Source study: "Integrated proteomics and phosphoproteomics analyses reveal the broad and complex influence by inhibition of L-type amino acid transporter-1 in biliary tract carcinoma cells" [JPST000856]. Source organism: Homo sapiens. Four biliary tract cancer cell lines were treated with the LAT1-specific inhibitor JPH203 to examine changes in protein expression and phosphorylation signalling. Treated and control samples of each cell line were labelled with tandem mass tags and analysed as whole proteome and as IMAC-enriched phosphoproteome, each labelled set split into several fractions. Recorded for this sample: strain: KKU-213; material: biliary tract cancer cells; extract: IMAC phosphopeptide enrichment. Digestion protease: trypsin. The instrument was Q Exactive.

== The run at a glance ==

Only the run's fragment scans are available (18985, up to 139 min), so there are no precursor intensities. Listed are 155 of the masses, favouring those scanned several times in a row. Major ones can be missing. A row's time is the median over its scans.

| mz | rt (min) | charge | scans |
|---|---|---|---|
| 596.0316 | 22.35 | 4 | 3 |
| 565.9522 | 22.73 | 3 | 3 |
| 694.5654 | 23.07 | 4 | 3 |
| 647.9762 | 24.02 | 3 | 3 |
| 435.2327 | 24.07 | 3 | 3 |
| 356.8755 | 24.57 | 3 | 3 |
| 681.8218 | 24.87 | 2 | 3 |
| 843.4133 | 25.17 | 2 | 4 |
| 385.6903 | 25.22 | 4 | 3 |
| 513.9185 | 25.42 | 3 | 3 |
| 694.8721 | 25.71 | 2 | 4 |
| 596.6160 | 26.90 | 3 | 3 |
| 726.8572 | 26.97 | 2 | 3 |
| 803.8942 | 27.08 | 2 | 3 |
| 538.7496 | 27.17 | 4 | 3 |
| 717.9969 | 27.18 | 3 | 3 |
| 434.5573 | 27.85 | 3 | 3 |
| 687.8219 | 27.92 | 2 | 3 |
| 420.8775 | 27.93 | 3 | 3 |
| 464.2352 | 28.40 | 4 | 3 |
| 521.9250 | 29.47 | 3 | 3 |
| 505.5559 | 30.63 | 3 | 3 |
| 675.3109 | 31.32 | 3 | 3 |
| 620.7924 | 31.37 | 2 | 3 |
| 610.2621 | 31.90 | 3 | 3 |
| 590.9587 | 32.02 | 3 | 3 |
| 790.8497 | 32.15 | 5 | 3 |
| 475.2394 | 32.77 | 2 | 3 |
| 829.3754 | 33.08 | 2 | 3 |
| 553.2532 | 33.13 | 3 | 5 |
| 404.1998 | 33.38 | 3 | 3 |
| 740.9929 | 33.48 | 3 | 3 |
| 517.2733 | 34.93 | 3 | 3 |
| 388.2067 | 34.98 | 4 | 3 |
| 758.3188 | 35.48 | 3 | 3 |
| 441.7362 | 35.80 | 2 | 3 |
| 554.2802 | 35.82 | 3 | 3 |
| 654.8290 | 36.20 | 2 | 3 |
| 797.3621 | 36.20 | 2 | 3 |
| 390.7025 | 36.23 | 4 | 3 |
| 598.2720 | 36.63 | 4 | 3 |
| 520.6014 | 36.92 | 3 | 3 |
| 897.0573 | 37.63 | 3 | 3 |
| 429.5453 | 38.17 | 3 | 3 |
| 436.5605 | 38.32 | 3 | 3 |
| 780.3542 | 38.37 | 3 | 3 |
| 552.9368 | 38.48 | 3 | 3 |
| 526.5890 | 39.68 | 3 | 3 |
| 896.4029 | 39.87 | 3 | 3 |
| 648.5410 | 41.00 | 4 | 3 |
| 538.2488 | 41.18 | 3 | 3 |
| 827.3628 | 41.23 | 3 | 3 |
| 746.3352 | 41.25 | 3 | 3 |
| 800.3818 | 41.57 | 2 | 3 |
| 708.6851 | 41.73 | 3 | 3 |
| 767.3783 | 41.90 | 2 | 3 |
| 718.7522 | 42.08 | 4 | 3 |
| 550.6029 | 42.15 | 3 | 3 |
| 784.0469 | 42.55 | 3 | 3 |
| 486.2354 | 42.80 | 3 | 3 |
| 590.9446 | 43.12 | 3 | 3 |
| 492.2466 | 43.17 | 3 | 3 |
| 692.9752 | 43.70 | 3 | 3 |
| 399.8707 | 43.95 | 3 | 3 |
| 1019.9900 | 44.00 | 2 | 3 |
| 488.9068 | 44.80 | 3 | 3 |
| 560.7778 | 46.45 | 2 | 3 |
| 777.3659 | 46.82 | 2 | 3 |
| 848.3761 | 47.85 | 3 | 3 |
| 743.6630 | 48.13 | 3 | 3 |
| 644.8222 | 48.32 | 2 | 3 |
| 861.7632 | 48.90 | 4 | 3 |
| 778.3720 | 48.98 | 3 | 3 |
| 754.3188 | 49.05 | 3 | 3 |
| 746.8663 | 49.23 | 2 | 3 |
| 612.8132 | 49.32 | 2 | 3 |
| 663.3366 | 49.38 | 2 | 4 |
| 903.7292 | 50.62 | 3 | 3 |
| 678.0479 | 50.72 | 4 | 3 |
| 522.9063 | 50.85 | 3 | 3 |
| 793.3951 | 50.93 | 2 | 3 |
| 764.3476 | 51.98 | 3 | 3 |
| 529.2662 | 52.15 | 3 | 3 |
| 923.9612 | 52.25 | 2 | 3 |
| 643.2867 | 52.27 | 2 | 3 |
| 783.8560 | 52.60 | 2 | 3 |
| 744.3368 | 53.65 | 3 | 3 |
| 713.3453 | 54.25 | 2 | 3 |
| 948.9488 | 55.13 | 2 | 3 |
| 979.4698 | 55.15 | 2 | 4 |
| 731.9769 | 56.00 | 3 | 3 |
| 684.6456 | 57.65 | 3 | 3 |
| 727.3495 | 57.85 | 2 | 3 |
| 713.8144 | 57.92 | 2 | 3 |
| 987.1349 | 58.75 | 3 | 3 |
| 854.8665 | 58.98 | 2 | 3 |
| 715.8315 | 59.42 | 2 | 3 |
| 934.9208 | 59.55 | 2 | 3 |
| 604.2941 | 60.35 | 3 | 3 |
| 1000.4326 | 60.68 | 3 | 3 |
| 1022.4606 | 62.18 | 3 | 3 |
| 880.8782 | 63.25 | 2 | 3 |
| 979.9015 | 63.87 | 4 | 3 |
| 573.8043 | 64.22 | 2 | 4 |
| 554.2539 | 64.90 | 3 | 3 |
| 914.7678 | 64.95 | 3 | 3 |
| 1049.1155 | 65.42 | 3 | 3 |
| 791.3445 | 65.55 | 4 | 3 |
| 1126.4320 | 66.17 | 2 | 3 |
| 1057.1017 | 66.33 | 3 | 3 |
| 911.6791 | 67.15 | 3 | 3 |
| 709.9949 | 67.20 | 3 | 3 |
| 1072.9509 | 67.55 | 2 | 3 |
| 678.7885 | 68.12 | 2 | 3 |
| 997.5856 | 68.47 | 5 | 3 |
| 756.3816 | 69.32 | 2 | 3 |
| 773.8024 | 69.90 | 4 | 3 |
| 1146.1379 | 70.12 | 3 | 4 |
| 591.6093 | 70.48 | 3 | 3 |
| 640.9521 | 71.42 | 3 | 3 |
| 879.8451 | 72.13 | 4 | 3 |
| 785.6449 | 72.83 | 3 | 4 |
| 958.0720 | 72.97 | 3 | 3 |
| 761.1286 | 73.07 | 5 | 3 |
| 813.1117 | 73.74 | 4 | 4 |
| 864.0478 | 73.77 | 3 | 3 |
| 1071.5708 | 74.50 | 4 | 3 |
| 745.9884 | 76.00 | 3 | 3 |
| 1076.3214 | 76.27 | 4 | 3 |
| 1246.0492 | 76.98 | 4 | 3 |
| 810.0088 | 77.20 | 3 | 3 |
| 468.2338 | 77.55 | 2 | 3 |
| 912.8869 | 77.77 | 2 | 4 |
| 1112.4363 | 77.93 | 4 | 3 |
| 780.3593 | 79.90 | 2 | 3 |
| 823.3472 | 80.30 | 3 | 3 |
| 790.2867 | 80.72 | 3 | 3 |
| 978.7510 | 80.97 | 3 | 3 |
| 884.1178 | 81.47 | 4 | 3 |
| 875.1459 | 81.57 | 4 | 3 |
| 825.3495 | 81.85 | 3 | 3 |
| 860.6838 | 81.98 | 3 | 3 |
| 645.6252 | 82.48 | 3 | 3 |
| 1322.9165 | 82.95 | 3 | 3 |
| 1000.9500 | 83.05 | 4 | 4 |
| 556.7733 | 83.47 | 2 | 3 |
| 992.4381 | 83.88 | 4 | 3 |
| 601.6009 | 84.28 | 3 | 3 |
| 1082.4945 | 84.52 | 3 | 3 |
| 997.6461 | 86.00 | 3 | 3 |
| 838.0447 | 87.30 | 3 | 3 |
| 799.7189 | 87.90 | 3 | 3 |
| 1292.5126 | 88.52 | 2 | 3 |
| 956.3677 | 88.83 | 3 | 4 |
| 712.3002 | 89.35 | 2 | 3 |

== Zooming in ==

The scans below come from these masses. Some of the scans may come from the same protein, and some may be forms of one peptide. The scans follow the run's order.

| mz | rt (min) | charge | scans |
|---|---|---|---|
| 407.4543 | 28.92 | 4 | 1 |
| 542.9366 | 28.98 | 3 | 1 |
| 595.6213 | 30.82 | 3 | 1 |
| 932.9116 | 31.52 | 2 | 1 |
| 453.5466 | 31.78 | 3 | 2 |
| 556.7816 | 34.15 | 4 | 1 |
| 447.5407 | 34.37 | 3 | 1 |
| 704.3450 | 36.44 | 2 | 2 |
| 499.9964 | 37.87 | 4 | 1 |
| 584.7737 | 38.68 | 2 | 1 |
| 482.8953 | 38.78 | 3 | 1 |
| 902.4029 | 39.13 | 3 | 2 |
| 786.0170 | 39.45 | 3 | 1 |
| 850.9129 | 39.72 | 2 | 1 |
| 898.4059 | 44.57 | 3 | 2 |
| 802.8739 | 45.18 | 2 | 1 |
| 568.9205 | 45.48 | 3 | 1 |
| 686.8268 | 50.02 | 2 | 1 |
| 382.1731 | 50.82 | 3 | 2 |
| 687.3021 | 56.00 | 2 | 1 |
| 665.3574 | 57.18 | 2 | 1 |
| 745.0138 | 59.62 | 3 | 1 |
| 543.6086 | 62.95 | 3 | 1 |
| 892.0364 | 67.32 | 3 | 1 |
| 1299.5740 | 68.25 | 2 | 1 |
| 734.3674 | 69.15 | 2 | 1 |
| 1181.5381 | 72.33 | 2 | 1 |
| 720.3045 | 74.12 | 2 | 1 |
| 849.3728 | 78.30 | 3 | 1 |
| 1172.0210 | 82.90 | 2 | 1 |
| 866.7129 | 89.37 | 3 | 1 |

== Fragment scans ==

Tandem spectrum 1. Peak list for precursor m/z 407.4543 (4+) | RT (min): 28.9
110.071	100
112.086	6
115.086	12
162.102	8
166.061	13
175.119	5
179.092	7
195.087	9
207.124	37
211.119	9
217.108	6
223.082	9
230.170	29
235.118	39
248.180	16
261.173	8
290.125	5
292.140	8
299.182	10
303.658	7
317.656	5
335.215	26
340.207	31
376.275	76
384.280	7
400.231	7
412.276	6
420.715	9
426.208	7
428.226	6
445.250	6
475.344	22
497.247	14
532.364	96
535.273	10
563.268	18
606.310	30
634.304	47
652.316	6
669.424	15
What it could be: {"[Acetyl]-SAARES[Phospho]HPHGVK[TMT6plex]": "good"}
From: Small acidic protein (SMAP, O00193)
Assignments:
110.071: H immonium
112.086: R-NH3 immonium
195.087: int(HG)
207.124: int(HP-CO)
230.170: tag ion
235.118: int(HP)
292.140: int(PHG)
299.182: int(AAR)
335.215: y4^2
376.275: y1
400.231: a4
428.226: b4
475.344: y2
532.364: y3
669.424: y4

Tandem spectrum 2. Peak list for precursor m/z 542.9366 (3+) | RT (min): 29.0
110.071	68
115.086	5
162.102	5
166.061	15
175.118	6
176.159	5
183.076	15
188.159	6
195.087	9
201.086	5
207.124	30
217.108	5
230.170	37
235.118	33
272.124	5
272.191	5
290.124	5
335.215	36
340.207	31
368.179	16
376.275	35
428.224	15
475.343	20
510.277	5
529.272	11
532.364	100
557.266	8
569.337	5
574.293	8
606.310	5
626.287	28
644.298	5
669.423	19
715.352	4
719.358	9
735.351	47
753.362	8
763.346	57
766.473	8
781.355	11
Same neutral mass as scan 1, in a different charge state and at about the same time. The peaks in common include scan 1's b4, y1, y2, y3, y4 and y4^2.
What it could be: {"[Acetyl]-SAARES[Phospho]HPHGVK[TMT6plex]": "firm"}
From: Small acidic protein (SMAP, O00193)
Assignments:
110.071: H immonium
183.076: b2-H2O
195.087: int(HG)
201.086: b2
207.124: int(HP-CO)
230.170: tag ion
235.118: int(HP)
272.124: b3
335.215: y4^2
376.275: y1
428.224: b4
475.343: y2
510.277: p-H3PO4^3
529.272: a5
532.364: y3
557.266: b5
626.287: b6-H3PO4
669.423: y4
763.346: b7-H3PO4
766.473: y5

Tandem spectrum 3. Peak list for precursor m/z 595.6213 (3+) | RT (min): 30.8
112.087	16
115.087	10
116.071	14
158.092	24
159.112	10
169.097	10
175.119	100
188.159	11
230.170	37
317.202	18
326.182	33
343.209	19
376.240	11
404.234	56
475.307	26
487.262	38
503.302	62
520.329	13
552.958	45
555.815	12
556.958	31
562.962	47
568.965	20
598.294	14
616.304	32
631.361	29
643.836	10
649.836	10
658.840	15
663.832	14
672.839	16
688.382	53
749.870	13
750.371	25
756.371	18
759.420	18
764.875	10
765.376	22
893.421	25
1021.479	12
What it could be: {"[TMT6plex]-SSVQGASS[Phospho]REGSPAR": "tentative", "[TMT6plex]-SSVQGAS[Phospho]SREGSPAR": "tentative"}
From: BAG family molecular chaperone regulator 3 (BAG3, O95817)
Assignments for the leading candidate:
112.087: R-NH3 immonium
158.092: y1-NH3
169.097: int(PA)
175.119: y1
230.170: tag ion
317.202: b1
326.182: y3-NH3
343.209: y3
376.240: a2
404.234: b2
475.307: a3
487.262: y5
503.302: b3
562.962: p-H3PO4^3
598.294: y6-H2O
616.304: y6
631.361: b4
672.839: b12-H3PO4^2
688.382: b5
759.420: b6

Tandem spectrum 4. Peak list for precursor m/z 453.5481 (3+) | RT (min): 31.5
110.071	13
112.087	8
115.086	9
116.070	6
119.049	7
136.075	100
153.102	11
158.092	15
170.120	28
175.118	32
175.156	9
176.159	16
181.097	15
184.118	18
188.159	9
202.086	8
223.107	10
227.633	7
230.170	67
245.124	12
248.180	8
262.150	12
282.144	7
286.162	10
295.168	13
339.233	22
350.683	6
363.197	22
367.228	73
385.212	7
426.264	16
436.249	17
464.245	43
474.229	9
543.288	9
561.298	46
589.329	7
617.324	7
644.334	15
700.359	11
What it could be: {"[TMT6plex]-HSYT[Phospho]PTTSR": "firm"}
From: Actin-binding LIM protein 1 (ABLIM1, O14639)
Assignments:
110.071: H immonium
112.087: R-NH3 immonium
136.075: Y immonium
158.092: y1-NH3
175.118: y1
184.118: b1^2
227.633: b2^2
230.170: tag ion
245.124: y2-NH3
262.150: y2
339.233: a1
350.683: b4-H3PO4^2
363.197: y3
367.228: b1
426.264: a2
436.249: b2-H2O
464.245: y4
543.288: y5-H2O
561.298: y5
589.329: a3
617.324: b3
644.334: y6-H3PO4
700.359: b4-H3PO4

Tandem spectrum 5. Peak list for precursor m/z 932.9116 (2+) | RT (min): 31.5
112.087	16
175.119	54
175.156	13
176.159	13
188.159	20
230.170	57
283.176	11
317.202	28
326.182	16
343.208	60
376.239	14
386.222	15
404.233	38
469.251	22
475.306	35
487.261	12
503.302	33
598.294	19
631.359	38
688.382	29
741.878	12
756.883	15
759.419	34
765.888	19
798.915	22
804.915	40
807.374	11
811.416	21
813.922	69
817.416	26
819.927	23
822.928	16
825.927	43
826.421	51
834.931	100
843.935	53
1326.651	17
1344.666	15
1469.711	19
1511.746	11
What it could be: {"[TMT6plex]-SSVQGAS[Phospho]SREGS[Phospho]PAR": "tentative", "[TMT6plex]-SSVQGASS[Phospho]REGS[Phospho]PAR": "speculative", "[TMT6plex]-SSVQGAS[Phospho]S[Phospho]REGSPAR": "speculative"}
From: BAG family molecular chaperone regulator 3 (BAG3, O95817)
Assignments for the leading candidate:
112.087: R-NH3 immonium
175.119: y1
230.170: tag ion
317.202: b1
326.182: y3-NH3
343.208: y3
376.239: a2
386.222: b2-H2O
404.233: b2
469.251: y5-H3PO4
475.306: a3
503.302: b3
598.294: y6-H3PO4
631.359: b4
688.382: b5
759.419: b6

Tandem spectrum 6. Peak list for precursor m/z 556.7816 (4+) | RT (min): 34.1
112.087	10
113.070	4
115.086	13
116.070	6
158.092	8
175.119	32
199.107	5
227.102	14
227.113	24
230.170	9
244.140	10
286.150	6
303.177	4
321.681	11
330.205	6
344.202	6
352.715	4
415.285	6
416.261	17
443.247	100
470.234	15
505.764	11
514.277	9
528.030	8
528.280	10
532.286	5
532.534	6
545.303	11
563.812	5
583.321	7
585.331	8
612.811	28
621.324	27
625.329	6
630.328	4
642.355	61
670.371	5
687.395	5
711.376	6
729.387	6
What it could be: {"[TMT6plex]-ARTES[Phospho]RDVDSRPEIQR": "good", "[TMT6plex]-ART[Phospho]ESRDVDSRPEIQR": "speculative"}
From: CKLF-like MARVEL transmembrane domain-containing protein 4 (CMTM4, Q8IZR5)
Assignments for the leading candidate:
112.087: R-NH3 immonium
158.092: y1-NH3
175.119: y1
199.107: int(PE-CO)
227.102: int(PE)
230.170: tag ion
244.140: int(SR)
286.150: y2-NH3
303.177: y2
321.681: y5^2
344.202: b4^2
416.261: y3
443.247: y7^2
470.234: int(SRPE)
514.277: b7-H3PO4^2
528.280: y4-NH3
532.286: p-H3PO4^4
532.534: p-H3PO4^4 isotope
545.303: y4
563.812: b8-H3PO4^2
621.324: b9-H3PO4^2
625.329: y5-NH3
642.355: y5
670.371: b4-NH3
687.395: b4

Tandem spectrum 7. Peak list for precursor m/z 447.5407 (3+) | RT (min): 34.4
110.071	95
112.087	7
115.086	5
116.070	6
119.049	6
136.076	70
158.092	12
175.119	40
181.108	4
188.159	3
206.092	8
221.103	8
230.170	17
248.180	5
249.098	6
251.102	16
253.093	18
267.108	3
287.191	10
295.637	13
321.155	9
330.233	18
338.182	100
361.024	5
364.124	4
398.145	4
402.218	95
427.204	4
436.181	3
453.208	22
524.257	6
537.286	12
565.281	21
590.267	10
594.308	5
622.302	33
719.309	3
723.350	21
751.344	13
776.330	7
What it could be: {"[TMT6plex]-GDYGEHDYR": "firm"}
From: RNA-binding protein 5 (RBM5, P52756)
Assignments:
110.071: H immonium
112.087: R-NH3 immonium
136.076: Y immonium
158.092: y1-NH3
175.119: y1
230.170: tag ion
249.098: int(EH-H2O)
253.093: int(HD)
267.108: int(EH)
287.191: b1
295.637: y4^2
321.155: y2-NH3
338.182: y2
402.218: b2
436.181: y3-NH3
453.208: y3
537.286: a3
565.281: b3
590.267: y4
594.308: a4
622.302: b4
719.309: y5
723.350: a5
751.344: b5
776.330: y6

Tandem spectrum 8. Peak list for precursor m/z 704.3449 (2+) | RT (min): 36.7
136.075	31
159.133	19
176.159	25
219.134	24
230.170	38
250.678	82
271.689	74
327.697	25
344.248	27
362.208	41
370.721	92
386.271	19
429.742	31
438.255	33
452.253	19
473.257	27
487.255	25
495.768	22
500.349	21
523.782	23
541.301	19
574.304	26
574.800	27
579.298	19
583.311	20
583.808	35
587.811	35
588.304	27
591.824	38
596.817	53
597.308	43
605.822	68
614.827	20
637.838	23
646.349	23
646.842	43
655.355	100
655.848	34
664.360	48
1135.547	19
What it could be: {"[TMT6plex]-RRES[Phospho]YSTTV": "firm"}
From: Ecotropic viral integration site 5 protein homolog (EVI5, O60447)
Assignments:
136.075: Y immonium
219.134: y2
230.170: tag ion
370.721: b4-H3PO4^2
386.271: b1
452.253: b5-H3PO4^2
495.768: b6-H3PO4^2
596.817: b8-H3PO4^2
655.355: p-H3PO4^2

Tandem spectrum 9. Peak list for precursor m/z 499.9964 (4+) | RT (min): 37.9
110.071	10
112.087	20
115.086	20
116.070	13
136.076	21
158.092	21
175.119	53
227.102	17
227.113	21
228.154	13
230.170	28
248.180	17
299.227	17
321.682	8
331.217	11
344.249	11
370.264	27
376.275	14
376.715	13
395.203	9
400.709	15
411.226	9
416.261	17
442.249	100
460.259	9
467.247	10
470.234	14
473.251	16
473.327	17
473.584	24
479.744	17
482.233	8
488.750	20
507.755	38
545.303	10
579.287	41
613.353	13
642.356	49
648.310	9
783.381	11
Against scan 6, the neutral mass is about 227.14 Da lighter. Recurring here: that scan's y1, y3, y4, y5 and y5^2. Shifted by that mass: scan 6's b4 to 460.259 (b2 here).
What it could be: {"[TMT6plex]-TES[Phospho]RDVDSRPEIQR": "good"}
From: CKLF-like MARVEL transmembrane domain-containing protein 4 (CMTM4, Q8IZR5)
Assignments:
112.087: R-NH3 immonium
158.092: y1-NH3
175.119: y1
227.102: int(PE)
230.170: tag ion
321.682: y5^2
331.217: b1
400.709: b5-H3PO4^2
416.261: y3
442.249: b2-H2O
460.259: b2
470.234: int(SRPE)
507.755: b7-H3PO4^2
545.303: y4
642.356: y5

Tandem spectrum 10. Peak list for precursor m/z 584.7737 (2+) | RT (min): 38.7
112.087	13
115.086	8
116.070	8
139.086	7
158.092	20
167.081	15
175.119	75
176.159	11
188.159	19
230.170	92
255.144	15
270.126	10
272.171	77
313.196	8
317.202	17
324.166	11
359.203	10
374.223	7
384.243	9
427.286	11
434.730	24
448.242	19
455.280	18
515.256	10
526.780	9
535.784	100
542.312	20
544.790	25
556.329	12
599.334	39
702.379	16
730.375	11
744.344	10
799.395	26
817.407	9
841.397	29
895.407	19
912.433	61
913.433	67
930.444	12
What it could be: {"[TMT6plex]-GSQPMS[Phospho]PR": "good"}
From: Glutamate receptor-interacting protein 2 (GRIP2, Q9C0E4)
Assignments:
112.087: R-NH3 immonium
158.092: y1-NH3
175.119: y1
230.170: tag ion
255.144: y2-NH3
272.171: y2
374.223: b2
535.784: p-H3PO4^2
599.334: b4
702.379: a5
730.375: b5
799.395: b6-H3PO4

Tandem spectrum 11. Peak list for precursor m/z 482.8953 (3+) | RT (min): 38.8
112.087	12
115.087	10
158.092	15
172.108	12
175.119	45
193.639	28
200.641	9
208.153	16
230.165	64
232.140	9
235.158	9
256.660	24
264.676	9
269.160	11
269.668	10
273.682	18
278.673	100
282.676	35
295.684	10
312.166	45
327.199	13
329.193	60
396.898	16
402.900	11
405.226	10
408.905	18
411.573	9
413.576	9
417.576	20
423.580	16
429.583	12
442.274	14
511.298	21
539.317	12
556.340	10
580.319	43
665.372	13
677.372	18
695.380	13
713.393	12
What it could be: {"[TMT6plex]-RTS[Phospho]PSS[Phospho]LPGR": "tentative", "[TMT6plex]-RT[Phospho]SPSS[Phospho]LPGR": "speculative", "[TMT6plex]-RTS[Phospho]PS[Phospho]SLPGR": "speculative"}
From: Transmembrane protein 201 (TMEM201, Q5SNT2)
Assignments for the leading candidate:
112.087: R-NH3 immonium
158.092: y1-NH3
175.119: y1
193.639: b1^2
232.140: y2
235.158: b2-H2O^2
278.673: b3-H3PO4^2
312.166: y3-NH3
327.199: b4-H3PO4^2
329.193: y3
442.274: y4
511.298: y5-H3PO4
556.340: b3-H3PO4
695.380: y7-H3PO4

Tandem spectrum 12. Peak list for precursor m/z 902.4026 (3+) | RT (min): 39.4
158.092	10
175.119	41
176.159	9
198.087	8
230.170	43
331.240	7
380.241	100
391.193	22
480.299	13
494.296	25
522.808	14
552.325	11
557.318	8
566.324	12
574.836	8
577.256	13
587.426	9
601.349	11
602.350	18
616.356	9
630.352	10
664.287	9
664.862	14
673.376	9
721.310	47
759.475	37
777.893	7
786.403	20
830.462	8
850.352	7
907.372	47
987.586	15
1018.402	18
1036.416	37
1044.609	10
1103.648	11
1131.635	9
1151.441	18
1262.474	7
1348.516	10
What it could be: {"[TMT6plex]-K[TMT6plex]GDVEGSQS[Phospho]QDEGEGSGESER": "firm"}
From: Structural maintenance of chromosomes protein 3 (SMC3, Q9UQE7)
Assignments:
158.092: y1-NH3
175.119: y1
230.170: tag ion
380.241: b3^2
391.193: y3
494.296: b5^2
522.808: b6^2
557.318: b7-H2O^2
566.324: b7^2
577.256: y5
587.426: b1
630.352: b8^2
664.287: y6
664.862: b9-H3PO4^2
721.310: y7
759.475: b3
786.403: b11-H3PO4^2
850.352: y8
907.372: y9
987.586: b5
1018.402: y10-H2O
1036.416: y10
1044.609: b6
1103.648: a7
1131.635: b7
1151.441: y11
1262.474: y12-NH3
1348.516: y13-H3PO4

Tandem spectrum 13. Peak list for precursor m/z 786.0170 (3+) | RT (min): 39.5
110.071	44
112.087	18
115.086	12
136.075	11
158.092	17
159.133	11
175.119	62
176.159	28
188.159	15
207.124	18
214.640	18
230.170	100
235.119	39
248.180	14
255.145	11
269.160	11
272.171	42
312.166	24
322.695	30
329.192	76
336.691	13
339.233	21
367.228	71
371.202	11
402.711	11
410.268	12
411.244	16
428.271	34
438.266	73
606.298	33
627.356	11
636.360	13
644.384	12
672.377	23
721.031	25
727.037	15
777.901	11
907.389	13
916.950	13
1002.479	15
What it could be: {"[TMT6plex]-HAPHC[Carbamidomethyl]LS[Phospho]EEEGEQDRPR": "good"}
From: DnaJ homolog subfamily B member 6 (DNAJB6, O75190)
Assignments:
110.071: H immonium
112.087: R-NH3 immonium
158.092: y1-NH3
175.119: y1
207.124: int(PH-CO)
214.640: y3^2
230.170: tag ion
235.119: int(PH)
255.145: y2-NH3
272.171: y2
336.691: b4^2
339.233: a1
367.228: b1
410.268: a2
411.244: y3-NH3
428.271: y3
438.266: b2
644.384: a4
672.377: b4

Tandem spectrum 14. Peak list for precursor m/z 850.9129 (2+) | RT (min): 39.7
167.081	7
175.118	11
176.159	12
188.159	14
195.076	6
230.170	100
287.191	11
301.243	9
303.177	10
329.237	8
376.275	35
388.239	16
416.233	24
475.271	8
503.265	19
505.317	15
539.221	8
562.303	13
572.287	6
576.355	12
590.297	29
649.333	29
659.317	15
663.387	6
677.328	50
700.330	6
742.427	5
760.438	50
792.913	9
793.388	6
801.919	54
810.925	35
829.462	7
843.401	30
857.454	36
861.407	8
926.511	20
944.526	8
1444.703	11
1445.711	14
What it could be: {"[TMT6plex]-GESSSPS[Phospho]PSAEK[TMT6plex]": "firm"}
From: Protein ITPRID2 (ITPRID2, P28290)
Assignments:
230.170: tag ion
287.191: b1
376.275: y1
388.239: a2
416.233: b2
475.271: a3
503.265: b3
505.317: y2
562.303: a4
572.287: b4-H2O
576.355: y3
590.297: b4
649.333: a5
659.317: b5-H2O
663.387: y4
677.328: b5
742.427: y5-H2O
760.438: y5
801.919: p-H3PO4^2
829.462: y6-H3PO4
843.401: b7-H3PO4
926.511: y7-H3PO4

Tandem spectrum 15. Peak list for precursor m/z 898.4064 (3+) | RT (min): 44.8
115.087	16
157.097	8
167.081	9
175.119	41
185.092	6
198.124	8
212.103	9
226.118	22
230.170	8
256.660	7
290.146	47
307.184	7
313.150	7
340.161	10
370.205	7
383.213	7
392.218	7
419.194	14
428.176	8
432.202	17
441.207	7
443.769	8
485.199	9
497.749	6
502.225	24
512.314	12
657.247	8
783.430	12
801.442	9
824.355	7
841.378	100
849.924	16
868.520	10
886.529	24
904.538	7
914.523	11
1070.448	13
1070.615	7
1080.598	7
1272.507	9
What it could be: {"[TMT6plex]-RGS[Phospho]TTSIPSPQSDGGDPNQPDDR": "good"}
From: Nucleotidyltransferase MB21D2 (MB21D2, Q8IYB1)
Assignments:
157.097: int(PS-CO)
167.081: int(PS-H2O)
175.119: y1
185.092: int(PS)
198.124: int(PQ-CO)
212.103: int(PN)
226.118: int(PQ)
230.170: tag ion
256.660: b3-H3PO4^2
290.146: y2
307.184: b4-H3PO4^2
313.150: int(SPQ)
340.161: int(PNQ)
428.176: int(PQSD)
441.207: b6-H2O^2
485.199: y4-NH3
497.749: b7-H2O^2
502.225: y4
512.314: b3-H3PO4
801.442: b6-H3PO4
824.355: y7-NH3
841.378: y7
914.523: b7-H3PO4
1070.448: y10
1272.507: y12

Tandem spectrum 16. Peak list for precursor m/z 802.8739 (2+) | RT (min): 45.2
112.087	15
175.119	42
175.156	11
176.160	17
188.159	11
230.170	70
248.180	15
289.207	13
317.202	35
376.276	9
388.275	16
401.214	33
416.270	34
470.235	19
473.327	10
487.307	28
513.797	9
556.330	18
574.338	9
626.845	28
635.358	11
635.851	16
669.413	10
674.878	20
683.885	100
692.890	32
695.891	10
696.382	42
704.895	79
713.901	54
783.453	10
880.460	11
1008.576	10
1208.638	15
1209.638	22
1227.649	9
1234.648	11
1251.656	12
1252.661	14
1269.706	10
What it could be: {"[TMT6plex]-SVAS[Phospho]LNRS[Phospho]PER": "firm"}
From: Tyrosine-protein phosphatase non-receptor type 13 (PTPN13, Q12923)
Assignments:
112.087: R-NH3 immonium
175.119: y1
230.170: tag ion
289.207: a1
317.202: b1
388.275: a2
401.214: y3
416.270: b2
470.235: y4-H3PO4
487.307: b3
556.330: b4-H3PO4
669.413: b5-H3PO4
783.453: b6-H3PO4

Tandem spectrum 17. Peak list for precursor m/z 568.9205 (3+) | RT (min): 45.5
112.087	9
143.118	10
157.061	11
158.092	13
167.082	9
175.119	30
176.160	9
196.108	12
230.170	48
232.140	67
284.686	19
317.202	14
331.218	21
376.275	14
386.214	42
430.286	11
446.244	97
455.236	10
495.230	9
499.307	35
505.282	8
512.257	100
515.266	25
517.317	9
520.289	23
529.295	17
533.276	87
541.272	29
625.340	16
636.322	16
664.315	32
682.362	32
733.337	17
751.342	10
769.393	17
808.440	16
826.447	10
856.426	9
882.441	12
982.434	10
What it could be: {"[TMT6plex]-TNSMSSSGLGS[Phospho]PNR at M+1": "tentative"}
From: CCR4-NOT transcription complex subunit 2 (CNOT2, Q9NZN8), if the peptide is right
Assignments:
112.087: R-NH3 immonium
158.092: y1-NH3
175.119: y1
230.170: tag ion
331.218: b1
386.214: y3
455.236: y4-H3PO4
512.257: y5-H3PO4
515.266: b3-NH3
625.340: y6-H3PO4
682.362: y7-H3PO4
733.337: b5-NH3
769.393: y8-H3PO4
856.426: y9-H3PO4

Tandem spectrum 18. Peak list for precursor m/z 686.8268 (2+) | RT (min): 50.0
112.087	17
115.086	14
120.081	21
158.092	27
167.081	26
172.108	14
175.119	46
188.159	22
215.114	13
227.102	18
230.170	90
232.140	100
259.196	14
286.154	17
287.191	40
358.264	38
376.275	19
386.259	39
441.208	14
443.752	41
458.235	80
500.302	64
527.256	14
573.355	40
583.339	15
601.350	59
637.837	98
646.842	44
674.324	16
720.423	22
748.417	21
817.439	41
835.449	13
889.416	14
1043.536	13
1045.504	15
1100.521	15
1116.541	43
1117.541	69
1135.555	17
What it could be: {"[TMT6plex]-GVNTFS[Phospho]PEGR": "firm"}
From: Proteasome subunit alpha type-5 (PSMA5, P28066)
Assignments:
112.087: R-NH3 immonium
120.081: F immonium
158.092: y1-NH3
175.119: y1
215.114: y2-NH3
227.102: int(PE)
230.170: tag ion
232.140: y2
259.196: a1
287.191: b1
358.264: a2
386.259: b2
441.208: y4-NH3
458.235: y4
500.302: b3
527.256: y5-H3PO4
573.355: a4
583.339: b4-H2O
601.350: b4
637.837: p-H3PO4^2
674.324: y6-H3PO4
720.423: a5
748.417: b5
817.439: b6-H3PO4
889.416: y8-H3PO4
1043.536: b8-H3PO4

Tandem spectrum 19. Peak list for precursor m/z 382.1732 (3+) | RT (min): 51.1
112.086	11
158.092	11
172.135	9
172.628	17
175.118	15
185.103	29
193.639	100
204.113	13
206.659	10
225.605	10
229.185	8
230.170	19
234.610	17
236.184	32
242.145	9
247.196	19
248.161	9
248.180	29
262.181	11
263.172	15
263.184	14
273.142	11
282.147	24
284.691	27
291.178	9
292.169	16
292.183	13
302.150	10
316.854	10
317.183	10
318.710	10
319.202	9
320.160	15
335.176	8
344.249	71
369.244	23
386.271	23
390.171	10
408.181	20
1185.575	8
What it could be: none found

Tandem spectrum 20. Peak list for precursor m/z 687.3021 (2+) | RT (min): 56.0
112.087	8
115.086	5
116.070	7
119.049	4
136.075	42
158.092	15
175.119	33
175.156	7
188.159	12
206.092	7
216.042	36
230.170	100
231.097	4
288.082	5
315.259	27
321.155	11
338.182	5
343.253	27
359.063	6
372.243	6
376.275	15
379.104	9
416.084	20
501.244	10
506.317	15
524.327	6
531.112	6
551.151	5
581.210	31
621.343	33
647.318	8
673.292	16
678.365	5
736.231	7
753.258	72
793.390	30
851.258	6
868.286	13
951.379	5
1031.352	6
What it could be: {"[TMT6plex]-IYETT[Phospho]TT[Phospho]R": "speculative", "[TMT6plex]-IYETT[Phospho]T[Phospho]TR": "speculative", "[TMT6plex]-IYET[Phospho]T[Phospho]TTR": "speculative", "[TMT6plex]-IYET[Phospho]TTT[Phospho]R": "speculative"}
From: Nebulin (NEB, P20929), if the peptide is right
Assignments for the leading candidate:
112.087: R-NH3 immonium
136.075: Y immonium
158.092: y1-NH3
175.119: y1
230.170: tag ion
315.259: a1
343.253: b1
506.317: b2
851.258: y6-NH3
868.286: y6
1031.352: y7

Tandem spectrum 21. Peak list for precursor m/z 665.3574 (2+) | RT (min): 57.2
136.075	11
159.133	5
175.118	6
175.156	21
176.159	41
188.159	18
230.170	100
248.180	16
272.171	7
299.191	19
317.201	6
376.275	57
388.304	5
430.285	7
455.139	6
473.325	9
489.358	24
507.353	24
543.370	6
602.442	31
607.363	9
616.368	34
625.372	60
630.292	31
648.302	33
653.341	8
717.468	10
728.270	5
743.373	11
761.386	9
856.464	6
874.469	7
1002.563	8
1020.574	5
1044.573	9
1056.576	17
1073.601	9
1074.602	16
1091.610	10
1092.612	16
What it could be: {"[TMT6plex]-SS[Phospho]EDIIK[TMT6plex]": "fair", "[TMT6plex]-S[Phospho]SEDIIK[TMT6plex]": "speculative"}
From: Actin-binding LIM protein 1 (ABLIM1, O14639) (or a close relative)
Assignments for the leading candidate:
230.170: tag ion
317.201: b1
376.275: y1
489.358: y2
602.442: y3
616.368: p-H3PO4^2
630.292: b4-H3PO4
717.468: y4
728.270: b4
743.373: b5-H3PO4
856.464: b6-H3PO4

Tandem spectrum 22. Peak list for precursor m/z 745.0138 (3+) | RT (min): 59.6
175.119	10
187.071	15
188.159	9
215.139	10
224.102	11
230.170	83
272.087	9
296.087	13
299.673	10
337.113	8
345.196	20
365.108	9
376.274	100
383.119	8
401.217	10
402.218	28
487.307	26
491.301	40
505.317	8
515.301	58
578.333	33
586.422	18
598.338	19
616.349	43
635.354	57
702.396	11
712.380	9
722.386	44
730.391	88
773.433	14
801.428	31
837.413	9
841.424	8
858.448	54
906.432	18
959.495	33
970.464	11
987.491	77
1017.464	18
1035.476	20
What it could be: {"[TMT6plex]-DGLTNAGELES[Phospho]DSGSDK[TMT6plex]": "firm"}
From: Polycomb complex protein BMI-1 (BMI1, P35226)
Assignments:
187.071: int(GE)
215.139: int(LT)
230.170: tag ion
345.196: b1
376.274: y1
402.218: b2
487.307: a3
491.301: y2
515.301: b3
578.333: y3
598.338: b4-H2O
616.349: b4
635.354: y4
702.396: a5
712.380: b5-H2O
722.386: y5
730.391: b5
773.433: a6
801.428: b6
837.413: y6
841.424: b7-NH3
858.448: b7
906.432: y7-H3PO4
959.495: a8
970.464: b8-NH3
987.491: b8
1035.476: y8-H3PO4

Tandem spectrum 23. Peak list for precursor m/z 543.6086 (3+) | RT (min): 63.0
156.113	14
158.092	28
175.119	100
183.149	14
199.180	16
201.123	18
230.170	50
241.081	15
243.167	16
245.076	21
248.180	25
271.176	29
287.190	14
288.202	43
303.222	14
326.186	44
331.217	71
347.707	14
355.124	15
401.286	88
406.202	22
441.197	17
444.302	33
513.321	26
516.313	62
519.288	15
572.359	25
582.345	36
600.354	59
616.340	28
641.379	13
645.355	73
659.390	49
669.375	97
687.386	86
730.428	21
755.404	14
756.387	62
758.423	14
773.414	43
What it could be: {"[TMT6plex]-TLS[Phospho]SSAQEDIIR": "tentative", "[TMT6plex]-TLSS[Phospho]SAQEDIIR": "speculative", "[TMT6plex]-TLSSS[Phospho]AQEDIIR": "speculative"}
From: SH2 domain-containing protein 4A (SH2D4A, Q9H788)
Assignments for the leading candidate:
158.092: y1-NH3
175.119: y1
230.170: tag ion
245.076: int(ED)
271.176: y2-NH3
288.202: y2
303.222: a1
331.217: b1
401.286: y3
444.302: b2
513.321: b3-H3PO4
516.313: y4
600.354: b4-H3PO4
645.355: y5
687.386: b5-H3PO4
755.404: y6-H2O
756.387: y6-NH3
758.423: b6-H3PO4
773.414: y6

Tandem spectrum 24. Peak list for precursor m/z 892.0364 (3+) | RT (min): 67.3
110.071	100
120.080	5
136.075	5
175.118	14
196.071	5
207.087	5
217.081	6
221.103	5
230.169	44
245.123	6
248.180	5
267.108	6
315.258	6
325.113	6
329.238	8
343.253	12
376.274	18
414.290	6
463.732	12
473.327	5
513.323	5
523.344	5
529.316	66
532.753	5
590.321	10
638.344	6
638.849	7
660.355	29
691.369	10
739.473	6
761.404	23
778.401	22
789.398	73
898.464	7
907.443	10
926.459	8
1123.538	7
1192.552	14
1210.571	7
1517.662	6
What it could be: {"[TMT6plex]-LADMEHS[Phospho]SGESS[Phospho]FESTGTGLSR": "tentative", "[TMT6plex]-LADMEHSS[Phospho]GESS[Phospho]FESTGTGLSR": "speculative", "[TMT6plex]-LADMEHS[Phospho]SGES[Phospho]SFESTGTGLSR": "speculative", "[TMT6plex]-LADMEHSS[Phospho]GES[Phospho]SFESTGTGLSR": "speculative"}
From: Transcription factor HIVEP2 (HIVEP2, P31629)
Assignments for the leading candidate:
110.071: H immonium
120.080: F immonium
175.118: y1
217.081: int(ES)
230.169: tag ion
245.123: y2-NH3
267.108: int(EH)
315.258: a1
343.253: b1
414.290: b2
463.732: b6^2
529.316: b3
590.321: y6
660.355: b4
691.369: y7
761.404: a5
778.401: y8
789.398: b5
898.464: a6
907.443: y9
926.459: b6
1123.538: y11-H3PO4
1210.571: y12-H3PO4

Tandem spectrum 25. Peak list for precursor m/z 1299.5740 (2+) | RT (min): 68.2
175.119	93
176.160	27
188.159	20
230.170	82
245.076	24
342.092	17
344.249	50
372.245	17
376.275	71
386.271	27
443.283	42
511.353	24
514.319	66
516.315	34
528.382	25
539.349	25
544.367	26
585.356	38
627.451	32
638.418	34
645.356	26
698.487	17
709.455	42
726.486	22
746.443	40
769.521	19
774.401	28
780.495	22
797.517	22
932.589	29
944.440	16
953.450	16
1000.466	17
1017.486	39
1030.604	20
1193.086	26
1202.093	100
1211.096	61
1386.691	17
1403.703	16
What it could be: {"[TMT6plex]-RGLVAAYS[Phospho]GDS[Phospho]DNEEELVER": "fair", "[TMT6plex]-RGLVAAY[Phospho]SGDS[Phospho]DNEEELVER": "speculative"}
From: RNA-binding protein 5 (RBM5, P52756)
Assignments for the leading candidate:
175.119: y1
230.170: tag ion
386.271: b1
516.315: y4
528.382: a3
539.349: b3-NH3
638.418: b4-NH3
645.356: y5
698.487: a5
709.455: b5-NH3
726.486: b5
769.521: a6
774.401: y6
780.495: b6-NH3
797.517: b6
1000.466: y8-NH3
1017.486: y8

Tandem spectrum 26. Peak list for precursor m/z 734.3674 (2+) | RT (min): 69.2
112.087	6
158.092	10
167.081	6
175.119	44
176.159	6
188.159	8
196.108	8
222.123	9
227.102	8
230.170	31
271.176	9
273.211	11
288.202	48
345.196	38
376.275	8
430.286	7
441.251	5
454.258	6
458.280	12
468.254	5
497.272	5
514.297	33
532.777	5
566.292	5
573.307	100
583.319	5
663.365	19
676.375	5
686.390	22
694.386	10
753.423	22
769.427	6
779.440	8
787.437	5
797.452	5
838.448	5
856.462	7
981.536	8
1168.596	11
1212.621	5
What it could be: {"[TMT6plex]-DLDITS[Phospho]PELR": "firm"}
From: E3 ubiquitin-protein ligase TRIM21 (TRIM21, P19474)
Assignments:
112.087: R-NH3 immonium
158.092: y1-NH3
175.119: y1
227.102: int(PE)
230.170: tag ion
271.176: y2-NH3
288.202: y2
345.196: b1
430.286: a2
458.280: b2
497.272: y4-NH3
514.297: y4
573.307: b3
583.319: y5-H3PO4
686.390: b4
769.427: b5-H2O
787.437: b5
797.452: y7-H3PO4
856.462: b6-H3PO4

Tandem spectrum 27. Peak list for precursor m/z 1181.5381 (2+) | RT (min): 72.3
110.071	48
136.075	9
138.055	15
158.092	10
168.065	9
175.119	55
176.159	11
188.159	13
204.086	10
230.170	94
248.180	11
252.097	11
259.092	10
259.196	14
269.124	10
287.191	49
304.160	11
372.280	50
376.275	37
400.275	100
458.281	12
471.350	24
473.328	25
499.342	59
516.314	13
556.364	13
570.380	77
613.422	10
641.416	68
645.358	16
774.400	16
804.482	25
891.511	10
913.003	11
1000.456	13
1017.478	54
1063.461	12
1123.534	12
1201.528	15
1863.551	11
What it could be: {"[TMT6plex]-GLVAAYSGDS[Phospho]DNEEELVER": "firm"}
From: RNA-binding protein 5 (RBM5, P52756)
Assignments:
136.075: Y immonium
158.092: y1-NH3
175.119: y1
230.170: tag ion
259.092: int(EE)
259.196: a1
287.191: b1
304.160: y2
372.280: a2
400.275: b2
471.350: a3
499.342: b3
516.314: y4
570.380: b4
613.422: a5
641.416: b5
645.358: y5
774.400: y6
804.482: b6
891.511: b7
1000.456: y8-NH3
1017.478: y8
1201.528: y10-H3PO4

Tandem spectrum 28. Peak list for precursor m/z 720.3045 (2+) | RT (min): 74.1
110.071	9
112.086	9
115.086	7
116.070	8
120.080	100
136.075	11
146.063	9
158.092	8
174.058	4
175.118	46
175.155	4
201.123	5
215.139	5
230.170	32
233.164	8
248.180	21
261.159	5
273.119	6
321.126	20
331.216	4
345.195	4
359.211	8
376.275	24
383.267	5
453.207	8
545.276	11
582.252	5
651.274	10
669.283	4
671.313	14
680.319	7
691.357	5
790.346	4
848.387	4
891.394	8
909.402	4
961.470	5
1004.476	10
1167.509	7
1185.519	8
What it could be: {"[Acetyl]-MFLTRS[Phospho]EYDR": "fair", "[Acetyl]-MFLT[Phospho]RSEYDR": "speculative"}
From: Proteasome subunit alpha type-5 (PSMA5, P28066)
Assignments for the leading candidate:
112.086: R-NH3 immonium
120.080: F immonium
136.075: Y immonium
146.063: a1
158.092: y1-NH3
174.058: b1
175.118: y1
215.139: int(LT)
233.164: int(FL-CO)
261.159: int(FL)
273.119: y2-NH3
321.126: b2
453.207: y3
582.252: y4
651.274: y5-H3PO4
671.313: p-H3PO4^2
691.357: b5
1167.509: b9-H3PO4

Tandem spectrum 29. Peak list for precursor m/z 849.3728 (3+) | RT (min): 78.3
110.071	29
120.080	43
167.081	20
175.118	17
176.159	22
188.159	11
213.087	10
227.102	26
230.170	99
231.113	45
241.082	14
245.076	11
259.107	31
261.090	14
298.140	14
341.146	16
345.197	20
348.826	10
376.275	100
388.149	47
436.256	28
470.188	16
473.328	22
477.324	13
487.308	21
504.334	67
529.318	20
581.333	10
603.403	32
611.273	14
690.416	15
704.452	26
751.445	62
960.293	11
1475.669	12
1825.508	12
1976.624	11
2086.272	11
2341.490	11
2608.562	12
What it could be: no peptide assigned

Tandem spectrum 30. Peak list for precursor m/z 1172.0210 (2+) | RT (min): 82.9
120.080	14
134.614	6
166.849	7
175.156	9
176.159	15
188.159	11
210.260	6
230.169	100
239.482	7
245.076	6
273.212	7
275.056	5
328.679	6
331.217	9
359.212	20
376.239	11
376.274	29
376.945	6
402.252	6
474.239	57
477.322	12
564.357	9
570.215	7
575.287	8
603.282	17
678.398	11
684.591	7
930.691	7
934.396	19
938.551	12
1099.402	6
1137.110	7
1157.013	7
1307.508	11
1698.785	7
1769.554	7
What it could be: {"[TMT6plex]-EDEFS[Phospho]DEEDFLNSTK[TMT6plex]": "firm"}
From: Deoxynucleotidyltransferase terminal-interacting protein 2 (DNTTIP2, Q5QJE6)
Assignments:
120.080: F immonium
230.169: tag ion
245.076: int(DE)
331.217: a1
359.212: b1
376.274: y1
474.239: b2
477.322: y2
564.357: y3
575.287: a3
603.282: b3
678.398: y4
934.396: b6-H3PO4
938.551: y6
1307.508: b9-H3PO4

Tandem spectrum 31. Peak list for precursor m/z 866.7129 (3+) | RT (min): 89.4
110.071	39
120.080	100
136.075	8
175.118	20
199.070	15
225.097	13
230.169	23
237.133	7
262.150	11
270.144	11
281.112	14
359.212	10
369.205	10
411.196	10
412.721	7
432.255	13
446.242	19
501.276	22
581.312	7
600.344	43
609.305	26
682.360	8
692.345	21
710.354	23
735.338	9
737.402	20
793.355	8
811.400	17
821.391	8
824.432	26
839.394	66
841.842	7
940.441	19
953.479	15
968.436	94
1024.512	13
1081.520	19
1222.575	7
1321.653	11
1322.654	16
What it could be: {"[TMT6plex]-ESYTEEIVS[Phospho]EAESHVS[Phospho]GISR": "firm"}
From: Deoxynucleotidyltransferase terminal-interacting protein 2 (DNTTIP2, Q5QJE6)
Assignments:
110.071: H immonium
136.075: Y immonium
175.118: y1
225.097: int(SH)
230.169: tag ion
237.133: int(HV)
262.150: y2
359.212: b1
369.205: y7-H3PO4^2
412.721: y8-H3PO4^2
432.255: y4
446.242: b2
501.276: y5-H3PO4
581.312: a3
600.344: y6-H3PO4
609.305: b3
682.360: a4
692.345: b4-H2O
710.354: b4
737.402: y7-H3PO4
811.400: a5
821.391: b5-H2O
824.432: y8-H3PO4
839.394: b5
940.441: a6
953.479: y9-H3PO4
968.436: b6
1024.512: y10-H3PO4
1081.520: b7

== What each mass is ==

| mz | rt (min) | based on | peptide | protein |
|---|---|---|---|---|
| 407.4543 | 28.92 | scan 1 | [Acetyl]-SAARES[Phospho]HPHGVK[TMT6plex] | SMAP |
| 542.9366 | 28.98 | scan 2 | [Acetyl]-SAARES[Phospho]HPHGVK[TMT6plex] | SMAP |
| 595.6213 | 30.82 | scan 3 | [TMT6plex]-SSVQGASS[Phospho]REGSPAR (site uncertain) | BAG3 |
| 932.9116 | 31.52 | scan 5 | [TMT6plex]-SSVQGAS[Phospho]SREGS[Phospho]PAR (site uncertain) | BAG3 |
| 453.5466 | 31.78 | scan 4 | [TMT6plex]-HSYT[Phospho]PTTSR | ABLIM1 |
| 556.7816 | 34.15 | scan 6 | [TMT6plex]-ARTES[Phospho]RDVDSRPEIQR (site uncertain) | CMTM4 |
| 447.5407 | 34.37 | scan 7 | [TMT6plex]-GDYGEHDYR | RBM5 |
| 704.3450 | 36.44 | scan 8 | [TMT6plex]-RRES[Phospho]YSTTV | EVI5 |
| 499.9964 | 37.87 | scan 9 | [TMT6plex]-TES[Phospho]RDVDSRPEIQR | CMTM4 |
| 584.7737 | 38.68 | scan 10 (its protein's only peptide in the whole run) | [TMT6plex]-GSQPMS[Phospho]PR | GRIP2 (rests on one peptide) |
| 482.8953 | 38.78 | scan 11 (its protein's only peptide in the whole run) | [TMT6plex]-RTS[Phospho]PSS[Phospho]LPGR (site uncertain) | TMEM201 (rests on one peptide) |
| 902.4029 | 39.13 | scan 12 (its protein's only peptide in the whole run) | [TMT6plex]-K[TMT6plex]GDVEGSQS[Phospho]QDEGEGSGESER | SMC3 (rests on one peptide) |
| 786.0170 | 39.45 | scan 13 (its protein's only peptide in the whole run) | [TMT6plex]-HAPHC[Carbamidomethyl]LS[Phospho]EEEGEQDRPR | DNAJB6 (rests on one peptide) |
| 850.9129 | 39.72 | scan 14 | [TMT6plex]-GESSSPS[Phospho]PSAEK[TMT6plex] | ITPRID2 |
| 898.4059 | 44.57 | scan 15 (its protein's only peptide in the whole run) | [TMT6plex]-RGS[Phospho]TTSIPSPQSDGGDPNQPDDR | MB21D2 (rests on one peptide) |
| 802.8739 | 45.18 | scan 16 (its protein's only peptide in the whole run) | [TMT6plex]-SVAS[Phospho]LNRS[Phospho]PER | PTPN13 (rests on one peptide) |
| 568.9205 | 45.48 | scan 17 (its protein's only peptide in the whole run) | [TMT6plex]-TNSMSSSGLGS[Phospho]PNR at M+1 (only a guess) | CNOT2, if the peptide is right (rests on one peptide) |
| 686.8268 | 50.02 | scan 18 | [TMT6plex]-GVNTFS[Phospho]PEGR | PSMA5 |
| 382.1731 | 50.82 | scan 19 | not assigned | - |
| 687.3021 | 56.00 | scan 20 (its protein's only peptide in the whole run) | [TMT6plex]-IYETT[Phospho]TT[Phospho]R (only a guess) | NEB, if the peptide is right (rests on one peptide) |
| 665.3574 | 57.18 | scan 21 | [TMT6plex]-SS[Phospho]EDIIK[TMT6plex] (site uncertain) | ABLIM1 (or a close relative) |
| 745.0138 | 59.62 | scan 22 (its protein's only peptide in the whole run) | [TMT6plex]-DGLTNAGELES[Phospho]DSGSDK[TMT6plex] | BMI1 (rests on one peptide) |
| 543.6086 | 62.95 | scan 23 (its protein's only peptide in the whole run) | [TMT6plex]-TLS[Phospho]SSAQEDIIR (site uncertain) | SH2D4A (rests on one peptide) |
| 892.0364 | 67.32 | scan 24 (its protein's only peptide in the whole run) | [TMT6plex]-LADMEHS[Phospho]SGESS[Phospho]FESTGTGLSR (site uncertain) | HIVEP2 (rests on one peptide) |
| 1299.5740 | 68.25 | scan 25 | [TMT6plex]-RGLVAAYS[Phospho]GDS[Phospho]DNEEELVER (site uncertain) | RBM5 |
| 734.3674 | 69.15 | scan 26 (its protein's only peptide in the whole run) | [TMT6plex]-DLDITS[Phospho]PELR | TRIM21 (rests on one peptide) |
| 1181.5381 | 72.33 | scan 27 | [TMT6plex]-GLVAAYSGDS[Phospho]DNEEELVER | RBM5 |
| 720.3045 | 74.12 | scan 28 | [Acetyl]-MFLTRS[Phospho]EYDR (site uncertain) | PSMA5 |
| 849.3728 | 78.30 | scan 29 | not assigned | - |
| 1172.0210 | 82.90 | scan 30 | [TMT6plex]-EDEFS[Phospho]DEEDFLNSTK[TMT6plex] | DNTTIP2 |
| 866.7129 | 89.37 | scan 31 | [TMT6plex]-ESYTEEIVS[Phospho]EAESHVS[Phospho]GISR | DNTTIP2 |

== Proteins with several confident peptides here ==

- Scans 4 and 21: 2 peptides of Actin-binding LIM protein 1 (ABLIM1, O14639). These scans cover residues 464-472 and 540-546 of its 778 residues. 1 of the peptides could also come from a close relative.
- Scans 6 and 9: 2 peptides of CKLF-like MARVEL transmembrane domain-containing protein 4 (CMTM4, Q8IZR5). These scans cover residues 190-205 of its 234 residues.
- Scans 7, 25 and 27: 3 peptides of RNA-binding protein 5 (RBM5, P52756). These scans cover residues 80-88 and 614-633 of its 815 residues.
- Scans 18 and 28: 2 peptides of Proteasome subunit alpha type-5 (PSMA5, P28066). These scans cover residues 1-20 of its 241 residues.
- Scans 30 and 31: 2 peptides of Deoxynucleotidyltransferase terminal-interacting protein 2 (DNTTIP2, Q5QJE6). These scans cover residues 133-152 and 539-553 of its 756 residues.